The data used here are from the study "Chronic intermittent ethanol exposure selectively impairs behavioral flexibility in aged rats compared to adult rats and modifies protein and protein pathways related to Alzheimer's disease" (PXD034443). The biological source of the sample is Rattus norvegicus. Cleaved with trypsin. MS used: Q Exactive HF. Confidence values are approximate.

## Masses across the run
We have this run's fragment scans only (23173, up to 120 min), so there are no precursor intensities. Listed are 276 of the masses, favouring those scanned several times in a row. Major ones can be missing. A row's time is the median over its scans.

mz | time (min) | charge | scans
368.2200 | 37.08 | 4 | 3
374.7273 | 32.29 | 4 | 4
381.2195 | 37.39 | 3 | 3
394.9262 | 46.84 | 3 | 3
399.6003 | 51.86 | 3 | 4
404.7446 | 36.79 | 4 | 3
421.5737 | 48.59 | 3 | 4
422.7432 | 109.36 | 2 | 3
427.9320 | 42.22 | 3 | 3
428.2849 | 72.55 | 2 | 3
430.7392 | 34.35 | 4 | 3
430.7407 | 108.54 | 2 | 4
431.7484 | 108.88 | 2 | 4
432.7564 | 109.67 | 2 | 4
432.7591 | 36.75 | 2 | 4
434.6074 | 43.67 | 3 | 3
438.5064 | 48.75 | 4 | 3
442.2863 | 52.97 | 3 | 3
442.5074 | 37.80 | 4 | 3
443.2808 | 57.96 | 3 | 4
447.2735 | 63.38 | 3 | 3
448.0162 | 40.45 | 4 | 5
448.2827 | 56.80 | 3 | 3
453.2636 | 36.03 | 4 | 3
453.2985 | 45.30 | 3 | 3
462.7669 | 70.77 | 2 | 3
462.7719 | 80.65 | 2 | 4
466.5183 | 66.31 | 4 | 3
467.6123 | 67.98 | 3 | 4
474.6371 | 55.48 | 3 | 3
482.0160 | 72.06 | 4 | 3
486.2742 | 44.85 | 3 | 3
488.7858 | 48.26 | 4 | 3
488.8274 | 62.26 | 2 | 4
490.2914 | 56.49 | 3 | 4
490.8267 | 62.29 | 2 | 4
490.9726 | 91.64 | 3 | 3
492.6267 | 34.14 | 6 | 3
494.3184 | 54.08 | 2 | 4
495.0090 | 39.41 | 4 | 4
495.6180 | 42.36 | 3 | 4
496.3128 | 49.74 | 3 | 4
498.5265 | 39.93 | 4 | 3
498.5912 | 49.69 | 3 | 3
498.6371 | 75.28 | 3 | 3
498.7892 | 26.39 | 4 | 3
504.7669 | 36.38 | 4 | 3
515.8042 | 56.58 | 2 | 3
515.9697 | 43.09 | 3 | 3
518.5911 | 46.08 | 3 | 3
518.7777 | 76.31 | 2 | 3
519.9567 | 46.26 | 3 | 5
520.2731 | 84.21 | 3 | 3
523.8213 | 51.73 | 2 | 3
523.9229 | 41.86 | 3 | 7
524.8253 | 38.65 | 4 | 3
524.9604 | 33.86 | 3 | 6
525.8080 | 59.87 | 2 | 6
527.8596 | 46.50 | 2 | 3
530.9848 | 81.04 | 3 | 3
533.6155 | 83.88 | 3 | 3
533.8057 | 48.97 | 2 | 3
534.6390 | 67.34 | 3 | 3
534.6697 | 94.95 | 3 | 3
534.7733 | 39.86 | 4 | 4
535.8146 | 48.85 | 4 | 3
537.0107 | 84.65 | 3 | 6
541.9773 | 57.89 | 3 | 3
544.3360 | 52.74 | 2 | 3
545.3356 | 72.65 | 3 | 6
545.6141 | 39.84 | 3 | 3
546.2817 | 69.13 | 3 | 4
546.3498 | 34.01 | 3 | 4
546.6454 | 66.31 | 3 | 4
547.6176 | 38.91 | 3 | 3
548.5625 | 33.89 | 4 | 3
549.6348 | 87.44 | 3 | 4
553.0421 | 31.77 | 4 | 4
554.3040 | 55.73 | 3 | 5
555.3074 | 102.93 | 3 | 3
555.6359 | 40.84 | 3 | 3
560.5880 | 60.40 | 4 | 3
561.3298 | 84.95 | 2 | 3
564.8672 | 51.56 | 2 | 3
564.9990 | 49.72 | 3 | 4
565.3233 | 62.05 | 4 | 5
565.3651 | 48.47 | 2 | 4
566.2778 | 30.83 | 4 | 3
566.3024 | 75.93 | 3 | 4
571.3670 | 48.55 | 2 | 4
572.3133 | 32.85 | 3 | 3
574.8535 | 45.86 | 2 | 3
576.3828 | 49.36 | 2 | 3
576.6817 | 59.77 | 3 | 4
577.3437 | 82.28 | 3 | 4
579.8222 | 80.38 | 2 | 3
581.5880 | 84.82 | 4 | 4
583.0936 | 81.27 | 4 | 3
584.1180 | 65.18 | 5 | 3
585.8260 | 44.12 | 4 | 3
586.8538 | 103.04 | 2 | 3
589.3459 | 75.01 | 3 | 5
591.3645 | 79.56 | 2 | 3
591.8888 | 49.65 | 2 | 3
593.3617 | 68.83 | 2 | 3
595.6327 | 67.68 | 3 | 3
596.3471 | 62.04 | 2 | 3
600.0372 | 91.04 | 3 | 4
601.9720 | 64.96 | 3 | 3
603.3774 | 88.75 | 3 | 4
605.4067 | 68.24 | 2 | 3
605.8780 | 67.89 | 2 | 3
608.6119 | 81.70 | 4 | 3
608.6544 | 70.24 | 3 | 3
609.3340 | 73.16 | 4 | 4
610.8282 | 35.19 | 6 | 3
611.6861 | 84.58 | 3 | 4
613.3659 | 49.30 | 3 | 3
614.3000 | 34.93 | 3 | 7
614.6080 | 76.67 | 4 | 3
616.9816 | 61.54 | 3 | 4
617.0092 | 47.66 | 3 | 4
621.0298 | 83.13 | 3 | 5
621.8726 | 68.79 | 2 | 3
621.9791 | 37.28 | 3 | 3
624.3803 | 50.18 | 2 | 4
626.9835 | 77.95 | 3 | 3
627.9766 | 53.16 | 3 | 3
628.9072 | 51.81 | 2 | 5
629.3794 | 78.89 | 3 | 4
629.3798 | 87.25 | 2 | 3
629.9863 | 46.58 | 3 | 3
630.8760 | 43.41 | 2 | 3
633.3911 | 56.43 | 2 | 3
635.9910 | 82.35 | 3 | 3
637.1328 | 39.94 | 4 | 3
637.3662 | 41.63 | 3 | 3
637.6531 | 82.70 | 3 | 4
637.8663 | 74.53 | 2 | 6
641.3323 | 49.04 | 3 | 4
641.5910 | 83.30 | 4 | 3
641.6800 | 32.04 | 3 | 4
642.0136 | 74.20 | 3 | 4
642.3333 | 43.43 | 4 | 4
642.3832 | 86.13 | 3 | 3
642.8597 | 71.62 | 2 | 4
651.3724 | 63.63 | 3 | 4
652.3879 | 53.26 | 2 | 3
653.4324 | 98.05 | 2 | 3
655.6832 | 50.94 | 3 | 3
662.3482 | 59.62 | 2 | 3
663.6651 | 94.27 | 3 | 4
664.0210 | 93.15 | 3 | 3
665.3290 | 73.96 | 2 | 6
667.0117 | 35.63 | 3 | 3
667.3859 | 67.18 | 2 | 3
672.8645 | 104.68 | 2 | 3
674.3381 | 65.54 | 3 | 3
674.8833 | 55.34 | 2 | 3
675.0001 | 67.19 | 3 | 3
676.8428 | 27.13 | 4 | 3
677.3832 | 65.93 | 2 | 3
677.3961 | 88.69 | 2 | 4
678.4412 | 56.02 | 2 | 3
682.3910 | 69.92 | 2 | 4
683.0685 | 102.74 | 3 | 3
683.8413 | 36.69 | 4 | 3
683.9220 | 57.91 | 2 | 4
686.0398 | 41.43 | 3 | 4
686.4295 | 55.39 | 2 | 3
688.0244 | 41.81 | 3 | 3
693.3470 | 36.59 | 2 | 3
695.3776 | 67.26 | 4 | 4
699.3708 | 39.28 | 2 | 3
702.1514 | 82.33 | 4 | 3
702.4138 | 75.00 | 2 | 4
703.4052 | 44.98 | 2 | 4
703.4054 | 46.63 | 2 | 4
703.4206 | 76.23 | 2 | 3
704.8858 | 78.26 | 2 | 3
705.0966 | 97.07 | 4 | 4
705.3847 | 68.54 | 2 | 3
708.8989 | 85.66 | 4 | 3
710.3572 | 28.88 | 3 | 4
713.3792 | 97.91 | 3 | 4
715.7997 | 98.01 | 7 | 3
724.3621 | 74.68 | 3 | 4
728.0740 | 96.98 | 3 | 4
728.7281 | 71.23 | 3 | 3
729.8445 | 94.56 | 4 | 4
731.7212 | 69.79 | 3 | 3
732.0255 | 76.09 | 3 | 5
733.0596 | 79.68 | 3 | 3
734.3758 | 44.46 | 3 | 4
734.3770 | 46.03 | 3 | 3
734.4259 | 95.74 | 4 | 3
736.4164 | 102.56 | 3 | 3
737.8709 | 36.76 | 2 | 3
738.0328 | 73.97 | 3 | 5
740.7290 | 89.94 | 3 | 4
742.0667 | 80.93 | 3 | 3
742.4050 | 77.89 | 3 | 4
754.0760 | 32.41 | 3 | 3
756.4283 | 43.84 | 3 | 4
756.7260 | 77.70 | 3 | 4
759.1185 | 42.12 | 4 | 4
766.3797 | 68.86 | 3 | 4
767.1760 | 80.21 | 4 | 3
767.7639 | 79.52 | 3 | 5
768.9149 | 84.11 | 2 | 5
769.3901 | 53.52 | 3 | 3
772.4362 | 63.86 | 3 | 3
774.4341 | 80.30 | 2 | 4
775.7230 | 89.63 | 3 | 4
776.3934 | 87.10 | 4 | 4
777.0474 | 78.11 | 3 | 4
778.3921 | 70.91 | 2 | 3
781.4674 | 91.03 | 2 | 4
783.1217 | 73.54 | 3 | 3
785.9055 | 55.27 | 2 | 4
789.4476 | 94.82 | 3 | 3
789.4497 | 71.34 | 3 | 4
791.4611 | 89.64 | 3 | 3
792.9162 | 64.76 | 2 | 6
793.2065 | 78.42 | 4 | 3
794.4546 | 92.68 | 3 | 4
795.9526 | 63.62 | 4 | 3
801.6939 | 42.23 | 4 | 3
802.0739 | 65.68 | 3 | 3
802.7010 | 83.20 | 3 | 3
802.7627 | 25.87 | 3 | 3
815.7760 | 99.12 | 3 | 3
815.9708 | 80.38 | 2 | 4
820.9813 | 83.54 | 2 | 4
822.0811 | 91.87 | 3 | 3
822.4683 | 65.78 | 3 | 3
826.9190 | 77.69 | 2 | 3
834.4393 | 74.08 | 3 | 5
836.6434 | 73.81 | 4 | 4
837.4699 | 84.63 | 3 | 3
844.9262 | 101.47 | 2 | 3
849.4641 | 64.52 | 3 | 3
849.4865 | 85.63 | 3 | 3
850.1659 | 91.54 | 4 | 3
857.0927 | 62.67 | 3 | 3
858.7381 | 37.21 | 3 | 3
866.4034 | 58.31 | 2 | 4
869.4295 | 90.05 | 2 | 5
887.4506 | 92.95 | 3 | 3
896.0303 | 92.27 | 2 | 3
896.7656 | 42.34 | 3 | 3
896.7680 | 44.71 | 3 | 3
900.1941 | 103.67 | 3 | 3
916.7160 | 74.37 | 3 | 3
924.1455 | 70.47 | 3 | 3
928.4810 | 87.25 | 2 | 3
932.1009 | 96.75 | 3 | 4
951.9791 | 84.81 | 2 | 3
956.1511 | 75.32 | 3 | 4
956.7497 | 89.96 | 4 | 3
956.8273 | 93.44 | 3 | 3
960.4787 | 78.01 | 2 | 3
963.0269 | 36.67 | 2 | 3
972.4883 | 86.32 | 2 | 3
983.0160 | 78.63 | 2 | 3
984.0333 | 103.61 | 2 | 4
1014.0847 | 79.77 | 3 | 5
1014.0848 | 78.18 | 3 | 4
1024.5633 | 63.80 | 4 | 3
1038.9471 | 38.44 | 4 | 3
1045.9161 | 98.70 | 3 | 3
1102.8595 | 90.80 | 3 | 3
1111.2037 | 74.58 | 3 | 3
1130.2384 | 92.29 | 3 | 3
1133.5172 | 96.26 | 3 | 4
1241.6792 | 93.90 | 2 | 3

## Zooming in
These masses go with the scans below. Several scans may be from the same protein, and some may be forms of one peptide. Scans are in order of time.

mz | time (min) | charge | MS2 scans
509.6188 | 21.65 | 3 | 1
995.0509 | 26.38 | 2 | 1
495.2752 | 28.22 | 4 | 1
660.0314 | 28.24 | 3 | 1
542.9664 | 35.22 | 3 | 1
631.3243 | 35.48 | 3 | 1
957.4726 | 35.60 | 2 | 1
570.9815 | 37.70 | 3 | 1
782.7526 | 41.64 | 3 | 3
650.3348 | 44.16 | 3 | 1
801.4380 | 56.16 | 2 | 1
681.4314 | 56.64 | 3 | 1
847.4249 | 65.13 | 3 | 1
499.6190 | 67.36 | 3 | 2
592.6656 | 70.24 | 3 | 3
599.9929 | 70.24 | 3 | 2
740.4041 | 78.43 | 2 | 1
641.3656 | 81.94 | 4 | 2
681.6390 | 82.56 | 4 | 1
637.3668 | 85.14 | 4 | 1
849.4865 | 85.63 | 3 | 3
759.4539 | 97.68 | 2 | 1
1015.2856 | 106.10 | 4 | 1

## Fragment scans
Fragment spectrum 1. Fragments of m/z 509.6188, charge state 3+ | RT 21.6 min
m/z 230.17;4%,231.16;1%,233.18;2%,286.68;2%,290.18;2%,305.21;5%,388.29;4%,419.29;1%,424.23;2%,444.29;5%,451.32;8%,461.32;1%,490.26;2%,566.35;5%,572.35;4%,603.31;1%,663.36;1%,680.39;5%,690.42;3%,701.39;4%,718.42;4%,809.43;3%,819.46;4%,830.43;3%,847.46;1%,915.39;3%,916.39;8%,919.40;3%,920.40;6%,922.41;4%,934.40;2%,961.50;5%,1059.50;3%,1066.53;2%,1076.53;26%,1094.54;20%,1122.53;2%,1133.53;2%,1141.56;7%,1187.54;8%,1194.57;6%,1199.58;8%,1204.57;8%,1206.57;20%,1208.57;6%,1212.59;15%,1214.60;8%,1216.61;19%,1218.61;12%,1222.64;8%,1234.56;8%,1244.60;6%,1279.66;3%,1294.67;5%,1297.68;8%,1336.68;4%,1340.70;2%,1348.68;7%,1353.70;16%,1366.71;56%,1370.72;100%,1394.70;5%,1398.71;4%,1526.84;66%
Labelled peaks:
451.32,y1 +K[+304.2071]
566.35,y2 +D
680.39,y3 +N
809.43,y4 +E
1066.53,y6 +QE
461.32,b1 +[+304.2071]-R
231.16,b1++
718.42,b3 +QE
847.46,b4 +E
424.23,b4++
961.50,b5 +N
1076.53,b6 +D
663.36,y3-NH3
572.35,b2-NH3
286.68,b2-NH3++
701.39,b3-NH3
830.43,b4-NH3
1059.50,b6-NH3
690.42,a3
819.46,a4
1526.84,parent
305.21,cleaved tag
Best candidate: [+304.2071]-RQEENDK[+304.2071]
Conf.: fairly confident, 90%
From: Spectrin alpha chain, non-erythrocytic 1 (Sptan1, P16086)

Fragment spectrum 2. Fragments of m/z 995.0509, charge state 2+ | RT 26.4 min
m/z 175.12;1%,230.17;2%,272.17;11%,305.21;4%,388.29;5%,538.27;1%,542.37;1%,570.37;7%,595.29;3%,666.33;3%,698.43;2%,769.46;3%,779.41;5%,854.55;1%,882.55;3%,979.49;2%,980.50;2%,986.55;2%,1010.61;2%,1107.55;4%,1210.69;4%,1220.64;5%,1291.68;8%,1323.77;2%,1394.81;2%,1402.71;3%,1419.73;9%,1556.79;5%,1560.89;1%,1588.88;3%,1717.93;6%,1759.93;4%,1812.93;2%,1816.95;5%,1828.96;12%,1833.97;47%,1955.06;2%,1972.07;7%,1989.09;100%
Labelled peaks:
175.12,y1 +R
272.17,y2 +P
538.27,y4 +HE
595.29,y5 +G
666.33,y6 +A
779.41,y7 +I
979.49,y9 +AE
1107.55,y10 +Q
1220.64,y11 +L
1291.68,y12 +A
1419.73,y13 +Q
1556.79,y14 +H
570.37,b2 +[+304.2071]-KH
698.43,b3 +Q
769.46,b4 +A
882.55,b5 +L
1010.61,b6 +Q
1210.69,b8 +AE
1323.77,b9 +I
1394.81,b10 +A
1588.88,b12 +GH
1717.93,b13 +E
1402.71,y13-NH3
542.37,a2
854.55,a5
1560.89,a12
986.55,parent-NH3++
1989.09,parent
305.21,cleaved tag
980.50,y9 isotope
Best candidate: [+304.2071]-KHQALQAEIAGHEPR
Conf.: leaning, 75%
Not ruled out: K[+304.2071]HQALQAEIAGHEPR - doubtful, 25%
Too few site-determining ions to place the modification firmly.
From: Spectrin alpha chain, non-erythrocytic 1 (Sptan1, P16086)

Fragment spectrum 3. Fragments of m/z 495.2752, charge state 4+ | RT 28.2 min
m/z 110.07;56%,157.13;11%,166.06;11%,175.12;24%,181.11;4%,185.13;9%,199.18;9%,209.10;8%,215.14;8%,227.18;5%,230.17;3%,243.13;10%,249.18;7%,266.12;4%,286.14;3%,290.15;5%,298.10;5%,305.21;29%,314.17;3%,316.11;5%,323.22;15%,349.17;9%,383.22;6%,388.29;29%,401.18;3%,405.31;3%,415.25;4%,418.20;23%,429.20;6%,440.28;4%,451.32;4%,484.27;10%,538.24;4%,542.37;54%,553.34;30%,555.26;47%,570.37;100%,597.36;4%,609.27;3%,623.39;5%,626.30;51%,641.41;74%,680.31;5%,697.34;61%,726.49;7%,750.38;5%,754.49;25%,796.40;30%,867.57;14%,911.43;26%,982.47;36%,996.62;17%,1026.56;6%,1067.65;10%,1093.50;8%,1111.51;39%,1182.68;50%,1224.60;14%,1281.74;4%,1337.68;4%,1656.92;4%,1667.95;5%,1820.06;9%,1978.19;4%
Labelled peaks:
175.12,y1 +R
290.15,y2 +D
418.20,y3 +Q
555.26,y4 +H
626.30,y5 +A
697.34,y6 +A
349.17,y6++
796.40,y7 +V
911.43,y8 +D
982.47,y9 +A
1111.51,y10 +E
1224.60,y11 +L
1337.68,y12 +L
570.37,b2 +K[+304.2071]H
641.41,b3 +A
754.49,b4 +L
867.57,b5 +L
996.62,b6 +E
1067.65,b7 +A
1182.68,b8 +D
1281.74,b9 +V
401.18,y3-NH3
538.24,y4-NH3
609.27,y5-NH3
680.31,y6-NH3
1093.50,y10-H2O
553.34,b2-NH3
623.39,b3-H2O
405.31,a1
542.37,a2
726.49,a4
157.13,int(AL-CO)
181.11,int(HA-CO)
185.13,int(AL)
199.18,int(LL-CO)
209.10,int(HA)
215.14,int(LE-CO)
227.18,int(LL)
243.13,int(LE)
266.12,int(HQ)
286.14,int(ADV)
298.10,int(EAD-H2O)
314.17,int(LEA)
316.11,int(EAD)
429.20,int(LEAD)
110.07,imm. H
305.21,cleaved tag
Best candidate: K[+304.2071]HALLEADVAAHQDR
Conf.: fairly confident, 90%
Not ruled out: [+304.2071]-KHALLEADVAAHQDR - doubtful, 5%
Too few site-determining ions to place the modification firmly.
From: Spectrin alpha chain, non-erythrocytic 1 (Sptan1, P16086)

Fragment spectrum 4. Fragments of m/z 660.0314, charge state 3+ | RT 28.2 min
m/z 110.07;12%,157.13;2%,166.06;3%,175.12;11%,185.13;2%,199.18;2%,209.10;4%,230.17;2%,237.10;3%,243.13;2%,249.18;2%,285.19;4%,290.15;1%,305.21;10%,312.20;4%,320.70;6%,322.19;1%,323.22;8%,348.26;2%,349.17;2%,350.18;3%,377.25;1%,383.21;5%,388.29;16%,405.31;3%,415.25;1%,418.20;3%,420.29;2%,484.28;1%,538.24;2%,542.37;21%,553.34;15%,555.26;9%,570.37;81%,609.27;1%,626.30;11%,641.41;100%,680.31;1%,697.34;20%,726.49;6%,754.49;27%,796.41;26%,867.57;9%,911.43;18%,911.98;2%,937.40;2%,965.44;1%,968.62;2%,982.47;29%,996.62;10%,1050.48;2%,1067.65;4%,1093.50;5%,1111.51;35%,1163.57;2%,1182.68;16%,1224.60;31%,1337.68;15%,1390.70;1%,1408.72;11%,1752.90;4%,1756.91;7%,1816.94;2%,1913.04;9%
Same neutral mass as scan 3, at another charge and at about the same time. Shared peaks include that scan's y6, y6++, y7, y8, y9, y10, y11 and y12.
Labelled peaks:
175.12,y1 +R
290.15,y2 +D
418.20,y3 +Q
555.26,y4 +H
626.30,y5 +A
697.34,y6 +A
349.17,y6++
796.41,y7 +V
911.43,y8 +D
982.47,y9 +A
1111.51,y10 +E
1224.60,y11 +L
1337.68,y12 +L
1408.72,y13 +A
570.37,b2 +K[+304.2071]H
641.41,b3 +A
754.49,b4 +L
867.57,b5 +L
996.62,b6 +E
1067.65,b7 +A
1182.68,b8 +D
538.24,y4-NH3
609.27,y5-NH3
680.31,y6-NH3
965.44,y9-NH3
1093.50,y10-H2O
1390.70,y13-H2O
553.34,b2-NH3
312.20,b3-H2O++
405.31,a1
542.37,a2
726.49,a4
968.62,a6
157.13,int(AL-CO)
185.13,int(AL)
209.10,int(HA)
243.13,int(LE)
322.19,int(HAL)
110.07,imm. H
305.21,cleaved tag
Best candidate: K[+304.2071]HALLEADVAAHQDR
Conf.: confident, 99%
From: Spectrin alpha chain, non-erythrocytic 1 (Sptan1, P16086)

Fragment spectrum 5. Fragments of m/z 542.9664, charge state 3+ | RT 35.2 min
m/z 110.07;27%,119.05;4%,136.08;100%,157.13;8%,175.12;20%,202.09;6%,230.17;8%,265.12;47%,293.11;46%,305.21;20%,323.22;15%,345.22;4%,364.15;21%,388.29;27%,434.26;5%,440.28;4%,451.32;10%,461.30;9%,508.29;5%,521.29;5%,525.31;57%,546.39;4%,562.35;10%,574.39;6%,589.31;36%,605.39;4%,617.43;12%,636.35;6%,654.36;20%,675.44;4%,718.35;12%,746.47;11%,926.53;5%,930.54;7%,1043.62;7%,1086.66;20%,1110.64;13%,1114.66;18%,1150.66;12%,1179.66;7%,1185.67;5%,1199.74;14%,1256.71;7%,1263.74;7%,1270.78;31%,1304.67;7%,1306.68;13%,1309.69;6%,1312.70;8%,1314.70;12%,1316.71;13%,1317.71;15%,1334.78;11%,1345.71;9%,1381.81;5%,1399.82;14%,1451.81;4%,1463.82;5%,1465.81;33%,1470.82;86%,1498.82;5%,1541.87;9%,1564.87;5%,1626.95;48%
Labelled peaks:
175.12,y1 +R
345.22,y3 +VA
589.31,y5 +PM[+15.9949]
718.35,y6 +E
1150.66,y7 +K[+304.2071]
1263.74,y8 +L
1334.78,y9 +A
1463.82,y10 +E
293.11,b2 +YE
364.15,b3 +A
525.31,y5-CH4SO
654.36,y6-CH4SO
1086.66,y7-CH4SO
1199.74,y8-CH4SO
1270.78,y9-CH4SO
1399.82,y10-CH4SO
265.12,a2
617.43,int(ALK[+304.2071])
675.44,int(LK[+304.2071]E)
746.47,int(EALK[+304.2071])
136.08,imm. Y
305.21,cleaved tag
Best candidate: YEALK[+304.2071]EPM[+15.9949]VAR
Conf.: fairly confident, 90%
Not ruled out: YEALK[+304.2071]EP[+15.9949]MVAR - doubtful, 5%
Too few site-determining ions to place the modification firmly.
From: Spectrin alpha chain, non-erythrocytic 1 (Sptan1, P16086)

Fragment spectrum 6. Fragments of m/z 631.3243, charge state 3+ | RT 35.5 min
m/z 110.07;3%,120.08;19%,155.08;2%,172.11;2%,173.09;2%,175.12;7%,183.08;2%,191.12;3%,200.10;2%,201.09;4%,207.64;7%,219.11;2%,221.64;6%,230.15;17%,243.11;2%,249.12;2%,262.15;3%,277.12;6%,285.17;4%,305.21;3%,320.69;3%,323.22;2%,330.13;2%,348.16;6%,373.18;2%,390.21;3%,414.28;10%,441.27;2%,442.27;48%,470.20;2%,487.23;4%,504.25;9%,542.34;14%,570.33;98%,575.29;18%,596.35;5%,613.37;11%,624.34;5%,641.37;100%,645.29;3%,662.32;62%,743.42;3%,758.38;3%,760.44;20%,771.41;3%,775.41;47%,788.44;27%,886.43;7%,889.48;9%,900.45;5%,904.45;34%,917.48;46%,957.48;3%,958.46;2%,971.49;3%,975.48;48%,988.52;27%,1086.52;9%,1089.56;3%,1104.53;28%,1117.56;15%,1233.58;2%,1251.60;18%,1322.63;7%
Labelled peaks:
175.12,y1 +R
262.15,y2 +S
390.21,y3 +Q
504.25,y4 +N
575.29,y5 +A
662.32,y6 +S
775.41,y7 +L
904.45,y8 +E
975.48,y9 +A
1104.53,y10 +E
1251.60,y11 +F
1322.63,y12 +A
442.27,b1 +[+304.2071]-H
221.64,b1++
570.33,b2 +Q
641.37,b3 +A
788.44,b4 +F
917.48,b5 +E
988.52,b6 +A
1117.56,b7 +E
373.18,y3-NH3
487.23,y4-NH3
645.29,y6-NH3
758.38,y7-NH3
886.43,y8-H2O
957.48,y9-H2O
958.46,y9-NH3
1086.52,y10-H2O
1233.58,y11-H2O
624.34,b3-NH3
771.41,b4-NH3
900.45,b5-NH3
971.49,b6-NH3
414.28,a1
542.34,a2
613.37,a3
760.44,a4
889.48,a5
1089.56,a7
172.11,int(QA-CO)
173.09,int(EA-CO)
183.08,int(EA-H2O)
191.12,int(AF-CO)
200.10,int(QA)
201.09,int(EA)
219.11,int(AF)
243.11,int(NQ)
249.12,int(FE-CO)
277.12,int(FE)
330.13,int(EAE)
348.16,int(AFE)
110.07,imm. H
120.08,imm. F
305.21,cleaved tag
Best candidate: [+304.2071]-HQAFEAELSANQSR
Conf.: confident, 99%
From: Spectrin alpha chain, non-erythrocytic 1 (Sptan1, P16086)

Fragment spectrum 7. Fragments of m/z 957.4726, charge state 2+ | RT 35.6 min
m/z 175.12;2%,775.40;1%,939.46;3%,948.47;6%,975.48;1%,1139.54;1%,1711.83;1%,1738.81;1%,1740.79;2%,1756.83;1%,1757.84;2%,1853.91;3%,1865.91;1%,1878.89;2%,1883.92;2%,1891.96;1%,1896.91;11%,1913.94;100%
Labelled peaks:
175.12,y1 +R
775.40,y7
975.48,y9 +AE
939.46,b5
1139.54,b7 +AE
948.47,parent-H2O++
1913.94,parent
Best candidate: [+304.2071]-HQAFEAELSANQSR and a sodium ion in place of a proton (+21.982 Da), position not fixed by the fragments
Conf.: tentative, 40%
Not ruled out: something unlisted - tentative, 60%
From: Spectrin alpha chain, non-erythrocytic 1 (Sptan1, P16086), if the peptide is right

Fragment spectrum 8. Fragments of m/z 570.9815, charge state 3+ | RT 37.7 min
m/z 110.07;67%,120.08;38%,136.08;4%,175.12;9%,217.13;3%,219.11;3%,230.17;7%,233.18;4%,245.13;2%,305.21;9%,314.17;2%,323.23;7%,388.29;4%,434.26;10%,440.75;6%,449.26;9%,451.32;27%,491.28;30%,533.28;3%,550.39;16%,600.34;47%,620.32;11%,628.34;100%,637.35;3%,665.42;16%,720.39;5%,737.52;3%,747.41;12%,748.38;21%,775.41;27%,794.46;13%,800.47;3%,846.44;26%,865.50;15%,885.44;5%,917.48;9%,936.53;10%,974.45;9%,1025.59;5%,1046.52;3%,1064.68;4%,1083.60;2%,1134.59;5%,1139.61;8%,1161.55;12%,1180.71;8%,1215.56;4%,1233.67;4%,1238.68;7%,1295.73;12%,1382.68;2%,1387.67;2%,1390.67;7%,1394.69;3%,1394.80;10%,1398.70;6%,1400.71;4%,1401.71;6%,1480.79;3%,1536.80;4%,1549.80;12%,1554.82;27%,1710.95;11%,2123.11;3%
Labelled peaks:
451.32,y1 +K[+304.2071]
550.39,y2 +V
665.42,y3 +D
794.46,y4 +E
865.50,y5 +A
936.53,y6 +A
1083.60,y7 +F
434.26,b1 +[+304.2071]-E
491.28,b2 +G
628.34,b3 +H
775.41,b4 +F
846.44,b5 +A
917.48,b6 +A
1046.52,b7 +E
1161.55,b8 +D
600.34,a3
747.41,a4
219.11,int(FA)
110.07,imm. H
120.08,imm. F
305.21,cleaved tag
Best candidate: [+304.2071]-EGHFAAEDVK[+304.2071]
Conf.: confident, 99%
From: Spectrin alpha chain, non-erythrocytic 1 (Sptan1, P16086)

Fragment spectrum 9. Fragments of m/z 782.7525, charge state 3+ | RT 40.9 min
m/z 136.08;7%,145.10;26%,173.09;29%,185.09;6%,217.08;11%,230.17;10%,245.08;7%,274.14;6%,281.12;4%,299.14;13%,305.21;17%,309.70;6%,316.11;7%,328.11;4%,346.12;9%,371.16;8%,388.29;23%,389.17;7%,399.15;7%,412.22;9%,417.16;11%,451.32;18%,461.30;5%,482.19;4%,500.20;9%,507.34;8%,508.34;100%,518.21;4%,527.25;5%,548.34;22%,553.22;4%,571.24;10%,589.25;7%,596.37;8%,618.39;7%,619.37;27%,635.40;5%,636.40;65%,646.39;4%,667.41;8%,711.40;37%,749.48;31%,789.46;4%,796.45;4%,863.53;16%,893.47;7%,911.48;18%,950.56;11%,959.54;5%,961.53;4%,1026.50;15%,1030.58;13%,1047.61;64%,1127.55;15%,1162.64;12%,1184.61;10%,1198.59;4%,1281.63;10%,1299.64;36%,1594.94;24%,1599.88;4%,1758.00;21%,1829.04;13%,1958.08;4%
Labelled peaks:
451.32,y1 +K[+304.2071]
508.34,y2 +G
636.40,y3 +Q
749.48,y4 +L
863.53,y5 +N
950.56,y6 +S
1047.61,y7 +P
1162.64,y8 +D
1594.94,y9 +K[+304.2071]
1758.00,y10 +Y
1829.04,y11 +A
1958.08,y12 +E
173.09,b2 +TA
274.14,b3 +T
389.17,b4 +D
518.21,b5 +E
589.25,b6 +A
1184.61,b8 +YK[+304.2071]
1299.64,b9 +D
618.39,y3-H2O
619.37,y3-NH3
1030.58,y7-NH3
789.46,y9-NH3++
371.16,b4-H2O
500.20,b5-H2O
571.24,b6-H2O
1281.63,b9-H2O
145.10,a2
185.09,int(PS)
217.08,int(TD)
245.08,int(DE)
281.12,int(PSN-H2O)
299.14,int(PSN)
316.11,int(DEA)
328.11,int(TDE-H2O)
346.12,int(TDE)
412.22,int(PSNL)
417.16,int(ATDE)
548.34,int(K[+304.2071]D)
596.37,int(YK[+304.2071])
667.41,int(AYK[+304.2071])
711.40,int(YK[+304.2071]D)
796.45,int(EAYK[+304.2071])
136.08,imm. Y
305.21,cleaved tag
Best candidate: TATDEAYK[+304.2071]DPSNLQGK[+304.2071]
Conf.: confident, 99%
From: Spectrin alpha chain, non-erythrocytic 1 (Sptan1, P16086)

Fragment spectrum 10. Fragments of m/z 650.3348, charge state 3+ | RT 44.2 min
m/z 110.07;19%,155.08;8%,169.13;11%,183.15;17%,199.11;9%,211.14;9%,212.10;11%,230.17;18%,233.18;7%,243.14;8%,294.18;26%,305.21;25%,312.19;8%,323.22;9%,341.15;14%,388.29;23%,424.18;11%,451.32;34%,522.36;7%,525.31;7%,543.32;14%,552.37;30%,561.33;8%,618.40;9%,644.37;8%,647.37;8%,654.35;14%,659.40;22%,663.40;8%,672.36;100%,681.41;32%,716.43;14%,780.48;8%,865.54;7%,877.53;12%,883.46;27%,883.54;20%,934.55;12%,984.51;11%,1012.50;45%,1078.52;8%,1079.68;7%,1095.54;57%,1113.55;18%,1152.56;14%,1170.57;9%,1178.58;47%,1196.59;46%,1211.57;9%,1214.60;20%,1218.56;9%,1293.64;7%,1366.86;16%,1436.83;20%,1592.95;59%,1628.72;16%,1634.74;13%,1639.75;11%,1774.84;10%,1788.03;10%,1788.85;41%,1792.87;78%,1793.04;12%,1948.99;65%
Labelled peaks:
451.32,y1 +K[+304.2071]
1218.56,y8
561.33,b2 +[+304.2071]-QQ
1211.57,b8
543.32,b2-H2O
1078.52,b7-H2O
1948.99,parent
305.21,cleaved tag
Best candidate: [+304.2071]-QQVAPMDDETGK[+304.2071] plus a sodium ion in place of a proton (+21.982 Da), site not determined
Conf.: doubtful, 25%
Not ruled out: [+304.2071]-ETPTC[+57.0215]ASDTETK[+304.2071] via the M+1 peak - doubtful, 10%; something unlisted - leaning, 65%
Another sequence also explains some of the peaks.
From: Spectrin alpha chain, non-erythrocytic 1 (Sptan1, P16086), if the peptide is right

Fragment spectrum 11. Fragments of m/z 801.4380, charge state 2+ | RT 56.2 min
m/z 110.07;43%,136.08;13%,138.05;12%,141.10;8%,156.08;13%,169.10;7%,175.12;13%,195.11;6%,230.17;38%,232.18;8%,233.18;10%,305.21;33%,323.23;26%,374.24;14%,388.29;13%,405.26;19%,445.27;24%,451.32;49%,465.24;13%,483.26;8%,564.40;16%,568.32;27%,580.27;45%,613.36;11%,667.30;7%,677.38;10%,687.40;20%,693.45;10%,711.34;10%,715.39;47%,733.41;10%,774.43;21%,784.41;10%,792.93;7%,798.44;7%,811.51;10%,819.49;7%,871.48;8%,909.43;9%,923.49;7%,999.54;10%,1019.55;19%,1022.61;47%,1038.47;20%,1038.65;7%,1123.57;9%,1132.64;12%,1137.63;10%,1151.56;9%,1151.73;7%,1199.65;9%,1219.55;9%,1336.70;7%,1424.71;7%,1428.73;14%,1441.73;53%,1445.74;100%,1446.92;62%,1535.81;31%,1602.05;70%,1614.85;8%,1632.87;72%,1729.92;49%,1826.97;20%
Labelled peaks:
451.32,y1 +K[+304.2071]
564.40,y2 +I
693.45,y3 +E
1022.61,y6 +SLE
1137.63,y7 +N[+0.9840]
465.24,b1 +[+304.2071]-C[+57.0215]
580.27,b2 +N[+0.9840]
667.30,b3 +S
909.43,b5 +LE
1038.47,b6 +E
1151.56,b7 +I
305.21,cleaved tag
Best candidate: [+304.2071]-C[+57.0215]N[+0.9840]SLEEIK[+304.2071]
Conf.: confident, 99%
From: Spectrin alpha chain, non-erythrocytic 1 (Sptan1, P16086)

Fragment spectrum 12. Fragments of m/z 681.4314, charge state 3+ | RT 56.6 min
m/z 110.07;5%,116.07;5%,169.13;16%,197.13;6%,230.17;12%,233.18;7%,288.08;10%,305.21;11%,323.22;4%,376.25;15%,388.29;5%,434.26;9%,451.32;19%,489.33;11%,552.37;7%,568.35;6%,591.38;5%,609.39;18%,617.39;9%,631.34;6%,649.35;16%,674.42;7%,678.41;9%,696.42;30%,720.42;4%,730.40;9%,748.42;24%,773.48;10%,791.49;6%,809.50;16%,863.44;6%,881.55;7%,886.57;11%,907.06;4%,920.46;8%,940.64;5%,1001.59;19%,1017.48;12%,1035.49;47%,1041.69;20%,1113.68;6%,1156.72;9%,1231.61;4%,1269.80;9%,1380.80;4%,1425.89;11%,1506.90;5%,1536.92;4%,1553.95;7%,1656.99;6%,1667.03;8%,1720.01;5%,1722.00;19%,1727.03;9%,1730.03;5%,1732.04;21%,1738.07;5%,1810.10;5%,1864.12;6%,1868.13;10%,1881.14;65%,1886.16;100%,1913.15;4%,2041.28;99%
Labelled peaks:
451.32,y1 +K[+304.2071]
940.64,y3 +GK[+304.2071]
1041.69,y4 +T
1156.72,y5 +D
1269.80,y6 +L
1425.89,y8 +GV
1553.95,y9 +Q
1667.03,y10 +I
376.25,b1 +[+304.2071]-A
489.33,b2 +I
617.39,b3 +Q
674.42,b4 +G
773.48,b5 +V
886.57,b6 +L
1001.59,b7 +D
1536.92,y9-NH3
305.21,cleaved tag
Best candidate: [+304.2071]-AIQGVLDTGK[+304.2071]K[+304.2071]
Conf.: confident, 99%
From: Spectrin alpha chain, non-erythrocytic 1 (Sptan1, P16086)

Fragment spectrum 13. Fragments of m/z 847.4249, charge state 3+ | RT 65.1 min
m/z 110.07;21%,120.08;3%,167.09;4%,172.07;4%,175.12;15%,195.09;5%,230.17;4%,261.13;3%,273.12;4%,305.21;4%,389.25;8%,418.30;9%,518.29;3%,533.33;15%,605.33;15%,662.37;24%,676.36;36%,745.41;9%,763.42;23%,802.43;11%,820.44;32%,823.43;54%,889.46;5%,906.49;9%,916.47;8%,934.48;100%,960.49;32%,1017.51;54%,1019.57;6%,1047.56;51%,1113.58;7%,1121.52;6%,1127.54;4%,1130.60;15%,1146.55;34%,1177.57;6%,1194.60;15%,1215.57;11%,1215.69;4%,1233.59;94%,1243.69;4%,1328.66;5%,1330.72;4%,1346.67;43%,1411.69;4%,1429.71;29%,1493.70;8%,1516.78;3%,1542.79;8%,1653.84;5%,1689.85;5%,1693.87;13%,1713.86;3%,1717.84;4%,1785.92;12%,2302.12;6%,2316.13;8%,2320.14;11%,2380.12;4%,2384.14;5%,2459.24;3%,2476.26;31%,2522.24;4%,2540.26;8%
Labelled peaks:
175.12,y1 +R
389.25,y3 +TI
518.29,y4 +E
605.33,y5 +S
676.36,y6 +A
823.43,y7 +F
960.49,y8 +H
1017.51,y9 +G
1146.55,y10 +E
1233.59,y11 +S
1346.67,y12 +I
1493.70,y13 +M[+15.9949]
418.30,b1 +[+304.2071]-L
533.33,b2 +D
662.37,b3 +E
763.42,b4 +T
820.44,b5 +G
934.48,b6 +N
1047.56,b7 +L
1194.60,b8 +M[+15.9949]
1717.84,b13
1215.57,y11-H2O
1328.66,y12-H2O
1429.71,y13-CH4SO
1542.79,y14-CH4SO
1713.86,y16-CH4SO
745.41,b4-H2O
802.43,b5-H2O
916.47,b6-H2O
1130.60,b8-CH4SO
1177.57,b8-NH3
1243.69,b9-CH4SO
1330.72,b10-CH4SO
1516.78,b12-CH4SO
1653.84,b13-CH4SO
906.49,a6
1019.57,a7
1689.85,a13
2540.26,parent
167.09,int(GH-CO)
172.07,int(GN)
195.09,int(GH)
261.13,int(LM[+15.9949])
273.12,int(TGN)
110.07,imm. H
120.08,imm. F
305.21,cleaved tag
Best candidate: [+304.2071]-LDETGNLM[+15.9949]ISEGHFASETIR
Conf.: confident, 99%
From: Spectrin alpha chain, non-erythrocytic 1 (Sptan1, P16086)

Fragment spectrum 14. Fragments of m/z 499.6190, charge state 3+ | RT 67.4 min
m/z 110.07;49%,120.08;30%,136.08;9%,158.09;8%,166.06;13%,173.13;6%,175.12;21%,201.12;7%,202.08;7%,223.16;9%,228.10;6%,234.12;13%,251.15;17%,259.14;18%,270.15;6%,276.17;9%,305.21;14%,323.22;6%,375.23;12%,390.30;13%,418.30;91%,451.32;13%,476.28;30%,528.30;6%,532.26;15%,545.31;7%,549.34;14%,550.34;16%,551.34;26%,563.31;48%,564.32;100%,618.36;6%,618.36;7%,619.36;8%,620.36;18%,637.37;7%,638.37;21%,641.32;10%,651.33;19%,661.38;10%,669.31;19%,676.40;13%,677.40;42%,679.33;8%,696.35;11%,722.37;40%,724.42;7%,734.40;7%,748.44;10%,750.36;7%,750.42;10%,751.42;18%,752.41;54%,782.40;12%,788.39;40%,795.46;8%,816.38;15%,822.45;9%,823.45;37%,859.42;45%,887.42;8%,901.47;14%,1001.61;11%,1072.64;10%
Labelled peaks:
175.12,y1 +R
276.17,y2 +T
375.23,y3 +V
476.28,y4 +T
563.31,y5 +S
676.40,y6 +L
418.30,b1 +[+304.2071]-L
549.34,b2 +M
750.42,b4 +SN
158.09,y1-NH3
259.14,y2-NH3
545.31,y5-H2O
618.36,b3-H2O
390.30,a1
305.21,cleaved tag
Best candidate: [+304.2071]-LMSNALSTVTR
Conf.: confident, 99%
From: Mitochondrial carrier homolog 1 (Mtch1, B0BN30)

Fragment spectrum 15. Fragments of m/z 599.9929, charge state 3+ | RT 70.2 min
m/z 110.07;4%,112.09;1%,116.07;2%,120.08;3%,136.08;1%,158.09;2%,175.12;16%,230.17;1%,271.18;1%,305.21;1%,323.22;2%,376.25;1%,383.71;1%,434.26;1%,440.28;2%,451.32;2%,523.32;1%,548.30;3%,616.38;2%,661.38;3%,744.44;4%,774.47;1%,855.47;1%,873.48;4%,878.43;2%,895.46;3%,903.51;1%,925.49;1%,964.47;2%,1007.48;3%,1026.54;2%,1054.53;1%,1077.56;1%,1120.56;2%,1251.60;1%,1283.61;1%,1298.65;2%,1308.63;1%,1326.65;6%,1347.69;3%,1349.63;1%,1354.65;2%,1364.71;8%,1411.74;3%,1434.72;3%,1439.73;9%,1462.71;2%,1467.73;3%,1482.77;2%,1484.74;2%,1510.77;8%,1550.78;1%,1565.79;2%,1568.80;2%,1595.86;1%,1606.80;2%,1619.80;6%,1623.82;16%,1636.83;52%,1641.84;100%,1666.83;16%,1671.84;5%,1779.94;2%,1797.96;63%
Labelled peaks:
175.12,y1 +R
616.38,y6
744.44,y7 +Q
873.48,y8 +E
1364.71,y12
434.26,b1 +[+304.2071]-E
548.30,b2 +N
661.38,b3 +L
774.47,b4 +L
925.49,b5 +E[+21.9819]
1054.53,b6 +E
1326.65,b9 +QGS
1439.73,b10 +I
1510.77,b11 +A
158.09,y1-NH3
271.18,y2-NH3
855.47,y8-H2O
1007.48,y9-NH3
1120.56,y10-NH3
1347.69,y12-NH3
1308.63,b9-H2O
1026.54,a6
1298.65,a9
1411.74,a10
1482.77,a11
1797.96,parent
112.09,imm. R-NH3
305.21,cleaved tag
Best candidate: [+304.2071]-ENLLEEQGSIALR with a sodium ion in place of a proton (+21.982 Da) (unlocalised)
Conf.: fairly confident, 90%
From: Spectrin alpha chain, non-erythrocytic 1 (Sptan1, P16086)

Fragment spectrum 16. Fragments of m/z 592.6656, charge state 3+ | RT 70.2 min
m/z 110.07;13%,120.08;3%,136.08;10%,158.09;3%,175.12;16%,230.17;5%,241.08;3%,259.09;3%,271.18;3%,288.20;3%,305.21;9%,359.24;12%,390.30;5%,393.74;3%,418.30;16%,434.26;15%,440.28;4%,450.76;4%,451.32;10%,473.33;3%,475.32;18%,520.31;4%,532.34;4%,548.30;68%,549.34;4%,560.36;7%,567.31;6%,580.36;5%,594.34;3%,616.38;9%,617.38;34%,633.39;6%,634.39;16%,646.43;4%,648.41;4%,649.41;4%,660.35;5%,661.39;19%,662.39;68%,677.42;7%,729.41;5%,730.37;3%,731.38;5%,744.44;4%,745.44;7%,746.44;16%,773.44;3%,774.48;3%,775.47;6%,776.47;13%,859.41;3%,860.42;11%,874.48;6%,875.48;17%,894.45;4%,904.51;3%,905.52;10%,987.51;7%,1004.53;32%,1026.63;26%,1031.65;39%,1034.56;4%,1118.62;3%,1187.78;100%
Compared with scan 15, the neutral mass is about 21.98 Da lighter. Shared peaks include scan 15's b1, b2, b3, b4, y1, y6 and y7.
Labelled peaks:
175.12,y1 +R
288.20,y2 +L
359.24,y3 +A
616.38,y6 +GSI
744.44,y7 +Q
434.26,b1 +[+304.2071]-E
548.30,b2 +N
661.39,b3 +L
774.48,b4 +L
158.09,y1-NH3
271.18,y2-NH3
520.31,a2
633.39,a3
305.21,cleaved tag
Best candidate: [+304.2071]-ENLLEEQGSIALR
Conf.: confident, 99%
From: Spectrin alpha chain, non-erythrocytic 1 (Sptan1, P16086)

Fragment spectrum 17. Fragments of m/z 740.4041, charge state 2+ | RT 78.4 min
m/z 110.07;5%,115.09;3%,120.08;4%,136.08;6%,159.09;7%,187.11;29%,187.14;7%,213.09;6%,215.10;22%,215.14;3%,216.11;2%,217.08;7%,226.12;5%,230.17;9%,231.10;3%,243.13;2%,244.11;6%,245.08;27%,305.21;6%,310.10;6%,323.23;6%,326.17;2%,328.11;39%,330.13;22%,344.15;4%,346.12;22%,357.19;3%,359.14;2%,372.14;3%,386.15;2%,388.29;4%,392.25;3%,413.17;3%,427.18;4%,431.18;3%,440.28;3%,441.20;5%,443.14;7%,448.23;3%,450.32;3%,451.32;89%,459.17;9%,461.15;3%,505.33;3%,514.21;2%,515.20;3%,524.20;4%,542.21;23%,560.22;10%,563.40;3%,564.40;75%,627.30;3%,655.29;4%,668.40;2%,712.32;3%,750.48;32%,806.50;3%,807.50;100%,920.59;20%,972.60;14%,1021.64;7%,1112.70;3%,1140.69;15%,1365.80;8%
Labelled peaks:
451.32,y1 +K[+304.2071]
564.40,y2 +I
750.48,y3 +W
807.50,y4 +G
920.59,y5 +I
1021.64,y6 +T
215.10,b2 +DV
330.13,b3 +D
459.17,b4 +E
560.22,b5 +T
542.21,b5-H2O
655.29,b6-H2O
712.32,b7-H2O
187.11,a2
431.18,a4
187.14,int(TI-CO)
213.09,int(ET-H2O)
215.14,int(TI)
216.11,int(GW-CO)
217.08,int(DE-CO)
231.10,int(ET)
244.11,int(GW)
245.08,int(DE)
328.11,int(DET-H2O)
344.15,int(VDE)
346.12,int(DET)
357.19,int(IGW)
159.09,imm. W
305.21,cleaved tag
Best candidate: DVDETIGWIK[+304.2071]
Conf.: confident, 99%
From: Spectrin alpha chain, non-erythrocytic 1 (Sptan1, P16086)

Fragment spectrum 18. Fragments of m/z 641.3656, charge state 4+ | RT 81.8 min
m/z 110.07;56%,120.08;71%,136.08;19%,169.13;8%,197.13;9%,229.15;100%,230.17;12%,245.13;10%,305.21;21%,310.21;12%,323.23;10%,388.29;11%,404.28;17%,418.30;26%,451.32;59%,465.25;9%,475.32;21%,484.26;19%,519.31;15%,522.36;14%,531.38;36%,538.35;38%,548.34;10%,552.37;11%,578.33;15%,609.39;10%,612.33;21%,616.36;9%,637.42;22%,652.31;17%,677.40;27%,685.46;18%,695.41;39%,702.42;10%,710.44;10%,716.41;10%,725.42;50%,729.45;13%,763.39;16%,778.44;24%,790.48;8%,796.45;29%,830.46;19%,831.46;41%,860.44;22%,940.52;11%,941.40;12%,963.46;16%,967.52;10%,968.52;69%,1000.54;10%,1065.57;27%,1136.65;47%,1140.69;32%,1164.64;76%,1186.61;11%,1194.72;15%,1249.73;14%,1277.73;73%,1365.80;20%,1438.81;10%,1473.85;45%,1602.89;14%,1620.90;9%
Labelled peaks:
716.41,y7
418.30,b1 +[+304.2071]-L
531.38,b2 +L
1194.72,b8
1438.81,b10 +PM[+15.9949]
110.07,imm. H
305.21,cleaved tag
Best candidate: [+304.2071]-LLIQVGHEPM[+15.9949]PPTLGTNVLGR
Conf.: fairly confident, 90%
From: Mitochondrial carrier homolog 1 (Mtch1, B0BN30)

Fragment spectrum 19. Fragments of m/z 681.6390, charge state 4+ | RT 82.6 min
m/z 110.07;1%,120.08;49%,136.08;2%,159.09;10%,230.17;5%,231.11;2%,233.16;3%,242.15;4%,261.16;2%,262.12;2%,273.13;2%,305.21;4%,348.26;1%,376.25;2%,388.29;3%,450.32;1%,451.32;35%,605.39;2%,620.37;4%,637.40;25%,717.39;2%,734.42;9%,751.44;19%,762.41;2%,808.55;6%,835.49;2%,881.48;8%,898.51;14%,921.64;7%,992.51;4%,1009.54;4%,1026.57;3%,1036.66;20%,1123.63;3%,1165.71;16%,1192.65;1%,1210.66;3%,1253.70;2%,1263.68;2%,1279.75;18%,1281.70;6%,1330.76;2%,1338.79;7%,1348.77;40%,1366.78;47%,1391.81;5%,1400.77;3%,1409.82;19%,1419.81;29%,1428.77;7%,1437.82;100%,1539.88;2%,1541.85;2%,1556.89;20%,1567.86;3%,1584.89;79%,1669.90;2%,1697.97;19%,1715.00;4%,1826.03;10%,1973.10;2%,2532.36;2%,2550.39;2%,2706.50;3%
Labelled peaks:
451.32,y1 +K[+304.2071]
637.40,y2 +W
751.44,y3 +N
898.51,y4 +F
1026.57,y5 +Q
376.25,b1 +[+304.2071]-A
808.55,b2 +K[+304.2071]
921.64,b3 +L
1036.66,b4 +D
1165.71,b5 +E
1279.75,b6 +N
1366.78,b7 +S
1437.82,b8 +A
1584.89,b9 +F
1697.97,b10 +L
1826.03,b11 +Q
1973.10,b12 +F
620.37,y2-NH3
734.42,y3-NH3
881.48,y4-NH3
1009.54,y5-NH3
1348.77,b7-H2O
1419.81,b8-H2O
1567.86,b9-NH3
348.26,a1
1338.79,a7
1409.82,a8
1556.89,a9
233.16,int(FL-CO)
242.15,int(LQ)
261.16,int(FL)
262.12,int(FN)
120.08,imm. F
159.09,imm. W
305.21,cleaved tag
Best candidate: [+304.2071]-AK[+304.2071]LDENSAFLQFNWK[+304.2071]
Conf.: confident, 99%
From: Spectrin alpha chain, non-erythrocytic 1 (Sptan1, P16086)

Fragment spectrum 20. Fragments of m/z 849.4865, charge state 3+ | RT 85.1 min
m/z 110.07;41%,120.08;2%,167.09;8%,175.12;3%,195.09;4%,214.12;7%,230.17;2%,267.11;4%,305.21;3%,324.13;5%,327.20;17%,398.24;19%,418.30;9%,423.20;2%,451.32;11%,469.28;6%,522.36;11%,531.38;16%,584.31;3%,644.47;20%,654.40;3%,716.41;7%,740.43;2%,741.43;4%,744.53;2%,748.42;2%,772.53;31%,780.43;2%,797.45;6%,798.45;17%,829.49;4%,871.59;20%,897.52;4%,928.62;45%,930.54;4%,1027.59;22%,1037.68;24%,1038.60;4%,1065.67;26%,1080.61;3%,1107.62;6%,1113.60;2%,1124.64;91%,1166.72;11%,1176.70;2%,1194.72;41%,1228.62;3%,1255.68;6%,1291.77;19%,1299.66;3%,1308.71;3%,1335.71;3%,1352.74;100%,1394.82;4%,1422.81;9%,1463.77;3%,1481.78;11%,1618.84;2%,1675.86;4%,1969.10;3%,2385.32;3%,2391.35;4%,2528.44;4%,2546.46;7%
Compared with scan 18, this peptide measures about 16.00 Da lighter. Recurring here: that scan's b1, b2, b8 and y7. Moved by the same mass: that scan's b10 to 1422.81.
Labelled peaks:
175.12,y1 +R
716.41,y7
829.49,y8 +L
930.54,y9 +T
1027.59,y10 +P
1124.64,y11 +P
1255.68,y12 +M
1352.74,y13 +P
1481.78,y14 +E
1618.84,y15 +H
1675.86,y16 +G
418.30,b1 +[+304.2071]-L
531.38,b2 +L
644.47,b3 +I
772.53,b4 +Q
871.59,b5 +V
928.62,b6 +G
1065.67,b7 +H
1194.72,b8 +E
1291.77,b9 +P
1422.81,b10 +M
1107.62,y11-NH3
1335.71,y13-NH3
1463.77,y14-H2O
1176.70,b8-H2O
744.53,a4
1037.68,a7
1166.72,a8
1394.82,a10
2546.46,parent
167.09,int(GH-CO)
195.09,int(GH)
214.12,int(NV)
267.11,int(HE)
324.13,int(GHE)
327.20,int(NVL)
398.24,int(IQVG)
423.20,int(VGHE)
584.31,int(PTLGTN)
110.07,imm. H
305.21,cleaved tag
Best candidate: [+304.2071]-LLIQVGHEPMPPTLGTNVLGR
Conf.: confident, 99%
From: Mitochondrial carrier homolog 1 (Mtch1, B0BN30)

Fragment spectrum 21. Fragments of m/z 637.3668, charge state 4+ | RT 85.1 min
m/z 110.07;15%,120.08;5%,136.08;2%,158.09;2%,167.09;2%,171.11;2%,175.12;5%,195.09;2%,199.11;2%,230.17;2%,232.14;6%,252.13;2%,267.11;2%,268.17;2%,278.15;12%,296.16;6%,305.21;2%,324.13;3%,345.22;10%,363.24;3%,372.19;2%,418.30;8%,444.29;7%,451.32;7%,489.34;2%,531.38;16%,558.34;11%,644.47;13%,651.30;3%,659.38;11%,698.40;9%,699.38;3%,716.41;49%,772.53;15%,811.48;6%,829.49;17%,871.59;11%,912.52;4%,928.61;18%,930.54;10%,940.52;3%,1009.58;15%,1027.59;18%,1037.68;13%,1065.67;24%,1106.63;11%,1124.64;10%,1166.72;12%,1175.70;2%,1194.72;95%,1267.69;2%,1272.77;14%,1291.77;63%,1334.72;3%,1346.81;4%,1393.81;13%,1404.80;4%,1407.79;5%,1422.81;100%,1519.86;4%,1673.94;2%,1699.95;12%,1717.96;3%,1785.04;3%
The same neutral mass as scan 20, in a different charge state and at about the same time. Shared peaks include that scan's b9, b10, y1, y7, y8, y9, y10 and y11.
Labelled peaks:
175.12,y1 +R
232.14,y2 +G
345.22,y3 +L
444.29,y4 +V
558.34,y5 +N
659.38,y6 +T
716.41,y7 +G
829.49,y8 +L
930.54,y9 +T
1027.59,y10 +P
1124.64,y11 +P
418.30,b1 +[+304.2071]-L
531.38,b2 +L
644.47,b3 +I
772.53,b4 +Q
871.59,b5 +V
928.61,b6 +G
1065.67,b7 +H
1194.72,b8 +E
1291.77,b9 +P
1422.81,b10 +M
1519.86,b11 +P
1717.96,b13 +PT
158.09,y1-NH3
698.40,y7-H2O
699.38,y7-NH3
811.48,y8-H2O
912.52,y9-H2O
1009.58,y10-H2O
1106.63,y11-H2O
1334.72,y13-H2O
1404.80,b10-H2O
1699.95,b13-H2O
1037.68,a7
1166.72,a8
167.09,int(GH-CO)
171.11,int(LG)
195.09,int(GH)
199.11,int(PT)
267.11,int(HE)
278.15,int(PPT-H2O)
296.16,int(PPT)
324.13,int(GHE)
372.19,int(GTNV)
110.07,imm. H
305.21,cleaved tag
Best candidate: [+304.2071]-LLIQVGHEPMPPTLGTNVLGR
Conf.: confident, 99%
From: Mitochondrial carrier homolog 1 (Mtch1, B0BN30)

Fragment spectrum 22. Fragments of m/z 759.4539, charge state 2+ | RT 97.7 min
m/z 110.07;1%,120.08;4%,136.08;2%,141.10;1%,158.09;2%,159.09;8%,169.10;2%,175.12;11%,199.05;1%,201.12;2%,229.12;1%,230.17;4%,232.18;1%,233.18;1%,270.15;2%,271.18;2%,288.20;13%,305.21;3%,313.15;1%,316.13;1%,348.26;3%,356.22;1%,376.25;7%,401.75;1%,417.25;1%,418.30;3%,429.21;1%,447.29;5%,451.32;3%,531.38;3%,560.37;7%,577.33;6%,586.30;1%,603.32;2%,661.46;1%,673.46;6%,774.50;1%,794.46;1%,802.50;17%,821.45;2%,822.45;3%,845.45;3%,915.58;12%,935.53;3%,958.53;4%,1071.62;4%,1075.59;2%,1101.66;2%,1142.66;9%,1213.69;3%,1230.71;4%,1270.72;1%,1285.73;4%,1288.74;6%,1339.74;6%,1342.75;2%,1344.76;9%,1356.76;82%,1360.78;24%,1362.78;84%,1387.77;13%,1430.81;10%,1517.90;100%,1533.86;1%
Labelled peaks:
175.12,y1 +R
288.20,y2 +L
417.25,y3 +E
603.32,y4 +W
845.45,y6 +EL
958.53,y7 +L
1071.62,y8 +L
1142.66,y9 +A
376.25,b1 +[+304.2071]-A
447.29,b2 +A
560.37,b3 +L
673.46,b4 +L
802.50,b5 +E
915.58,b6 +L
1101.66,b7 +W
1230.71,b8 +E
158.09,y1-NH3
271.18,y2-NH3
586.30,y4-NH3
348.26,a1
774.50,a5
1517.90,parent
356.22,int(LLE)
429.21,int(ELW)
159.09,imm. W
305.21,cleaved tag
Best candidate: [+304.2071]-AALLELWELR
Conf.: confident, 99%
From: Spectrin alpha chain, non-erythrocytic 1 (Sptan1, P16086)

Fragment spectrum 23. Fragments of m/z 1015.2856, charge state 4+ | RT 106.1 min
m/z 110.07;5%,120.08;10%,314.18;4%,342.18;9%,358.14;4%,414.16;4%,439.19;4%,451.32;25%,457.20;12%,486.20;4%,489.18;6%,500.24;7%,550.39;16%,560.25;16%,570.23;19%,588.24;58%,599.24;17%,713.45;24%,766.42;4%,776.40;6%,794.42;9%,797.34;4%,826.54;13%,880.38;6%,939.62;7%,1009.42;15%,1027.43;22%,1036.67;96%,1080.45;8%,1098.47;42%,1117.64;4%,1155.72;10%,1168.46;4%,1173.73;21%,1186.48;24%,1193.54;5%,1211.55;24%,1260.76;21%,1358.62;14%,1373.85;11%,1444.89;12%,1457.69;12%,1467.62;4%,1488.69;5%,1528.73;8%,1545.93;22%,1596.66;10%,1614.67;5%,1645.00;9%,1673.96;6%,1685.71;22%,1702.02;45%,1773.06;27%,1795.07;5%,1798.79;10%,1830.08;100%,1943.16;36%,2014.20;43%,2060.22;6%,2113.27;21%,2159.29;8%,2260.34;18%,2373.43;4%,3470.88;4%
Labelled peaks:
451.32,y1 +K[+304.2071]
550.39,y2 +V
713.45,y3 +Y
826.54,y4 +L
939.62,y5 +L
1036.67,y6 +P
1173.73,y7 +H
1260.76,y8 +S
1373.85,y9 +L
1444.89,y10 +A
1545.93,y11 +T
1645.00,y12 +V
1702.02,y13 +G
1773.06,y14 +A
1830.08,y15 +G
1943.16,y16 +L
2014.20,y17 +A
2113.27,y18 +V
2260.34,y19 +F
2373.43,y20 +L
3470.88,y32
489.18,b6
588.24,b7 +V
1186.48,b14
1614.67,b18
1685.71,b19 +A
1798.79,b20 +L
570.23,b7-H2O
1168.46,b14-H2O
1467.62,b17-H2O
1596.66,b18-H2O
560.25,a7
358.14,int(GDNA)
414.16,int(PGSGD)
500.24,int(PTTEA)
110.07,imm. H
120.08,imm. F
Best candidate: MDGGAGVPGSGDNAPTTEALFVALGAGVTALSHPLLYVK[+304.2071]
Conf.: confident, 99%
From: Mitochondrial carrier homolog 1 (Mtch1, B0BN30)

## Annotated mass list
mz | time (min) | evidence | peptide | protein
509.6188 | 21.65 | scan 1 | [+304.2071]-RQEENDK[+304.2071] | Sptan1
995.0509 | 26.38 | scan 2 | [+304.2071]-KHQALQAEIAGHEPR (site uncertain) | Sptan1
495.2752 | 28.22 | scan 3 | K[+304.2071]HALLEADVAAHQDR (site uncertain) | Sptan1
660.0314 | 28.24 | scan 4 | K[+304.2071]HALLEADVAAHQDR | Sptan1
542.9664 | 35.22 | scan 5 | YEALK[+304.2071]EPM[+15.9949]VAR (site uncertain) | Sptan1
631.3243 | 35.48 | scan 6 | [+304.2071]-HQAFEAELSANQSR | Sptan1
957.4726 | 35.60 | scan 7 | [+304.2071]-HQAFEAELSANQSR and a sodium ion in place of a proton (+21.982 Da), position not fixed by the fragments (only a guess) | Sptan1, if the peptide is right
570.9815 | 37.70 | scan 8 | [+304.2071]-EGHFAAEDVK[+304.2071] | Sptan1
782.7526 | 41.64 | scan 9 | TATDEAYK[+304.2071]DPSNLQGK[+304.2071] | Sptan1
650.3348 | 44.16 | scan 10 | [+304.2071]-QQVAPMDDETGK[+304.2071] plus a sodium ion in place of a proton (+21.982 Da), site not determined (only a guess) | Sptan1, if the peptide is right
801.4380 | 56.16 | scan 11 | [+304.2071]-C[+57.0215]N[+0.9840]SLEEIK[+304.2071] | Sptan1
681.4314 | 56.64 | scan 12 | [+304.2071]-AIQGVLDTGK[+304.2071]K[+304.2071] | Sptan1
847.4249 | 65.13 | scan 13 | [+304.2071]-LDETGNLM[+15.9949]ISEGHFASETIR | Sptan1
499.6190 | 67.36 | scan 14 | [+304.2071]-LMSNALSTVTR | Mtch1
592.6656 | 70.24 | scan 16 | [+304.2071]-ENLLEEQGSIALR | Sptan1
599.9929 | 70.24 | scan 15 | [+304.2071]-ENLLEEQGSIALR + a sodium ion in place of a proton (+21.982 Da) (site open) | Sptan1
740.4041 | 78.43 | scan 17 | DVDETIGWIK[+304.2071] | Sptan1
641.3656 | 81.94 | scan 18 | [+304.2071]-LLIQVGHEPM[+15.9949]PPTLGTNVLGR | Mtch1
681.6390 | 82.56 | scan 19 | [+304.2071]-AK[+304.2071]LDENSAFLQFNWK[+304.2071] | Sptan1
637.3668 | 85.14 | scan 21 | [+304.2071]-LLIQVGHEPMPPTLGTNVLGR | Mtch1
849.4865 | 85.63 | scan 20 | [+304.2071]-LLIQVGHEPMPPTLGTNVLGR | Mtch1
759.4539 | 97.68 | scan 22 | [+304.2071]-AALLELWELR | Sptan1
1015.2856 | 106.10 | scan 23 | MDGGAGVPGSGDNAPTTEALFVALGAGVTALSHPLLYVK[+304.2071] | Mtch1

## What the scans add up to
- Scans 1, 2, 3, 4, 5, 6, 8, 9, 11, 12, 13, 15, 16, 17, 19 and 22: 14 peptides of Spectrin alpha chain, non-erythrocytic 1 (Sptan1, P16086). These scans cover residues 102-121, 263-272, 450-459, 595-610, 614-627, 719-733, 766-776, 825-839, 853-862, 1033-1045, 1819-1829, 1970-1984, 2120-2127 and 2199-2205 of its 2472 residues. Scans 7 and 10 may belong here too.
- Scans 14, 18, 20, 21 and 23: 3 peptides of Mitochondrial carrier homolog 1 (Mtch1, B0BN30). These scans cover residues 65-124 and 156-166 of its 389 residues.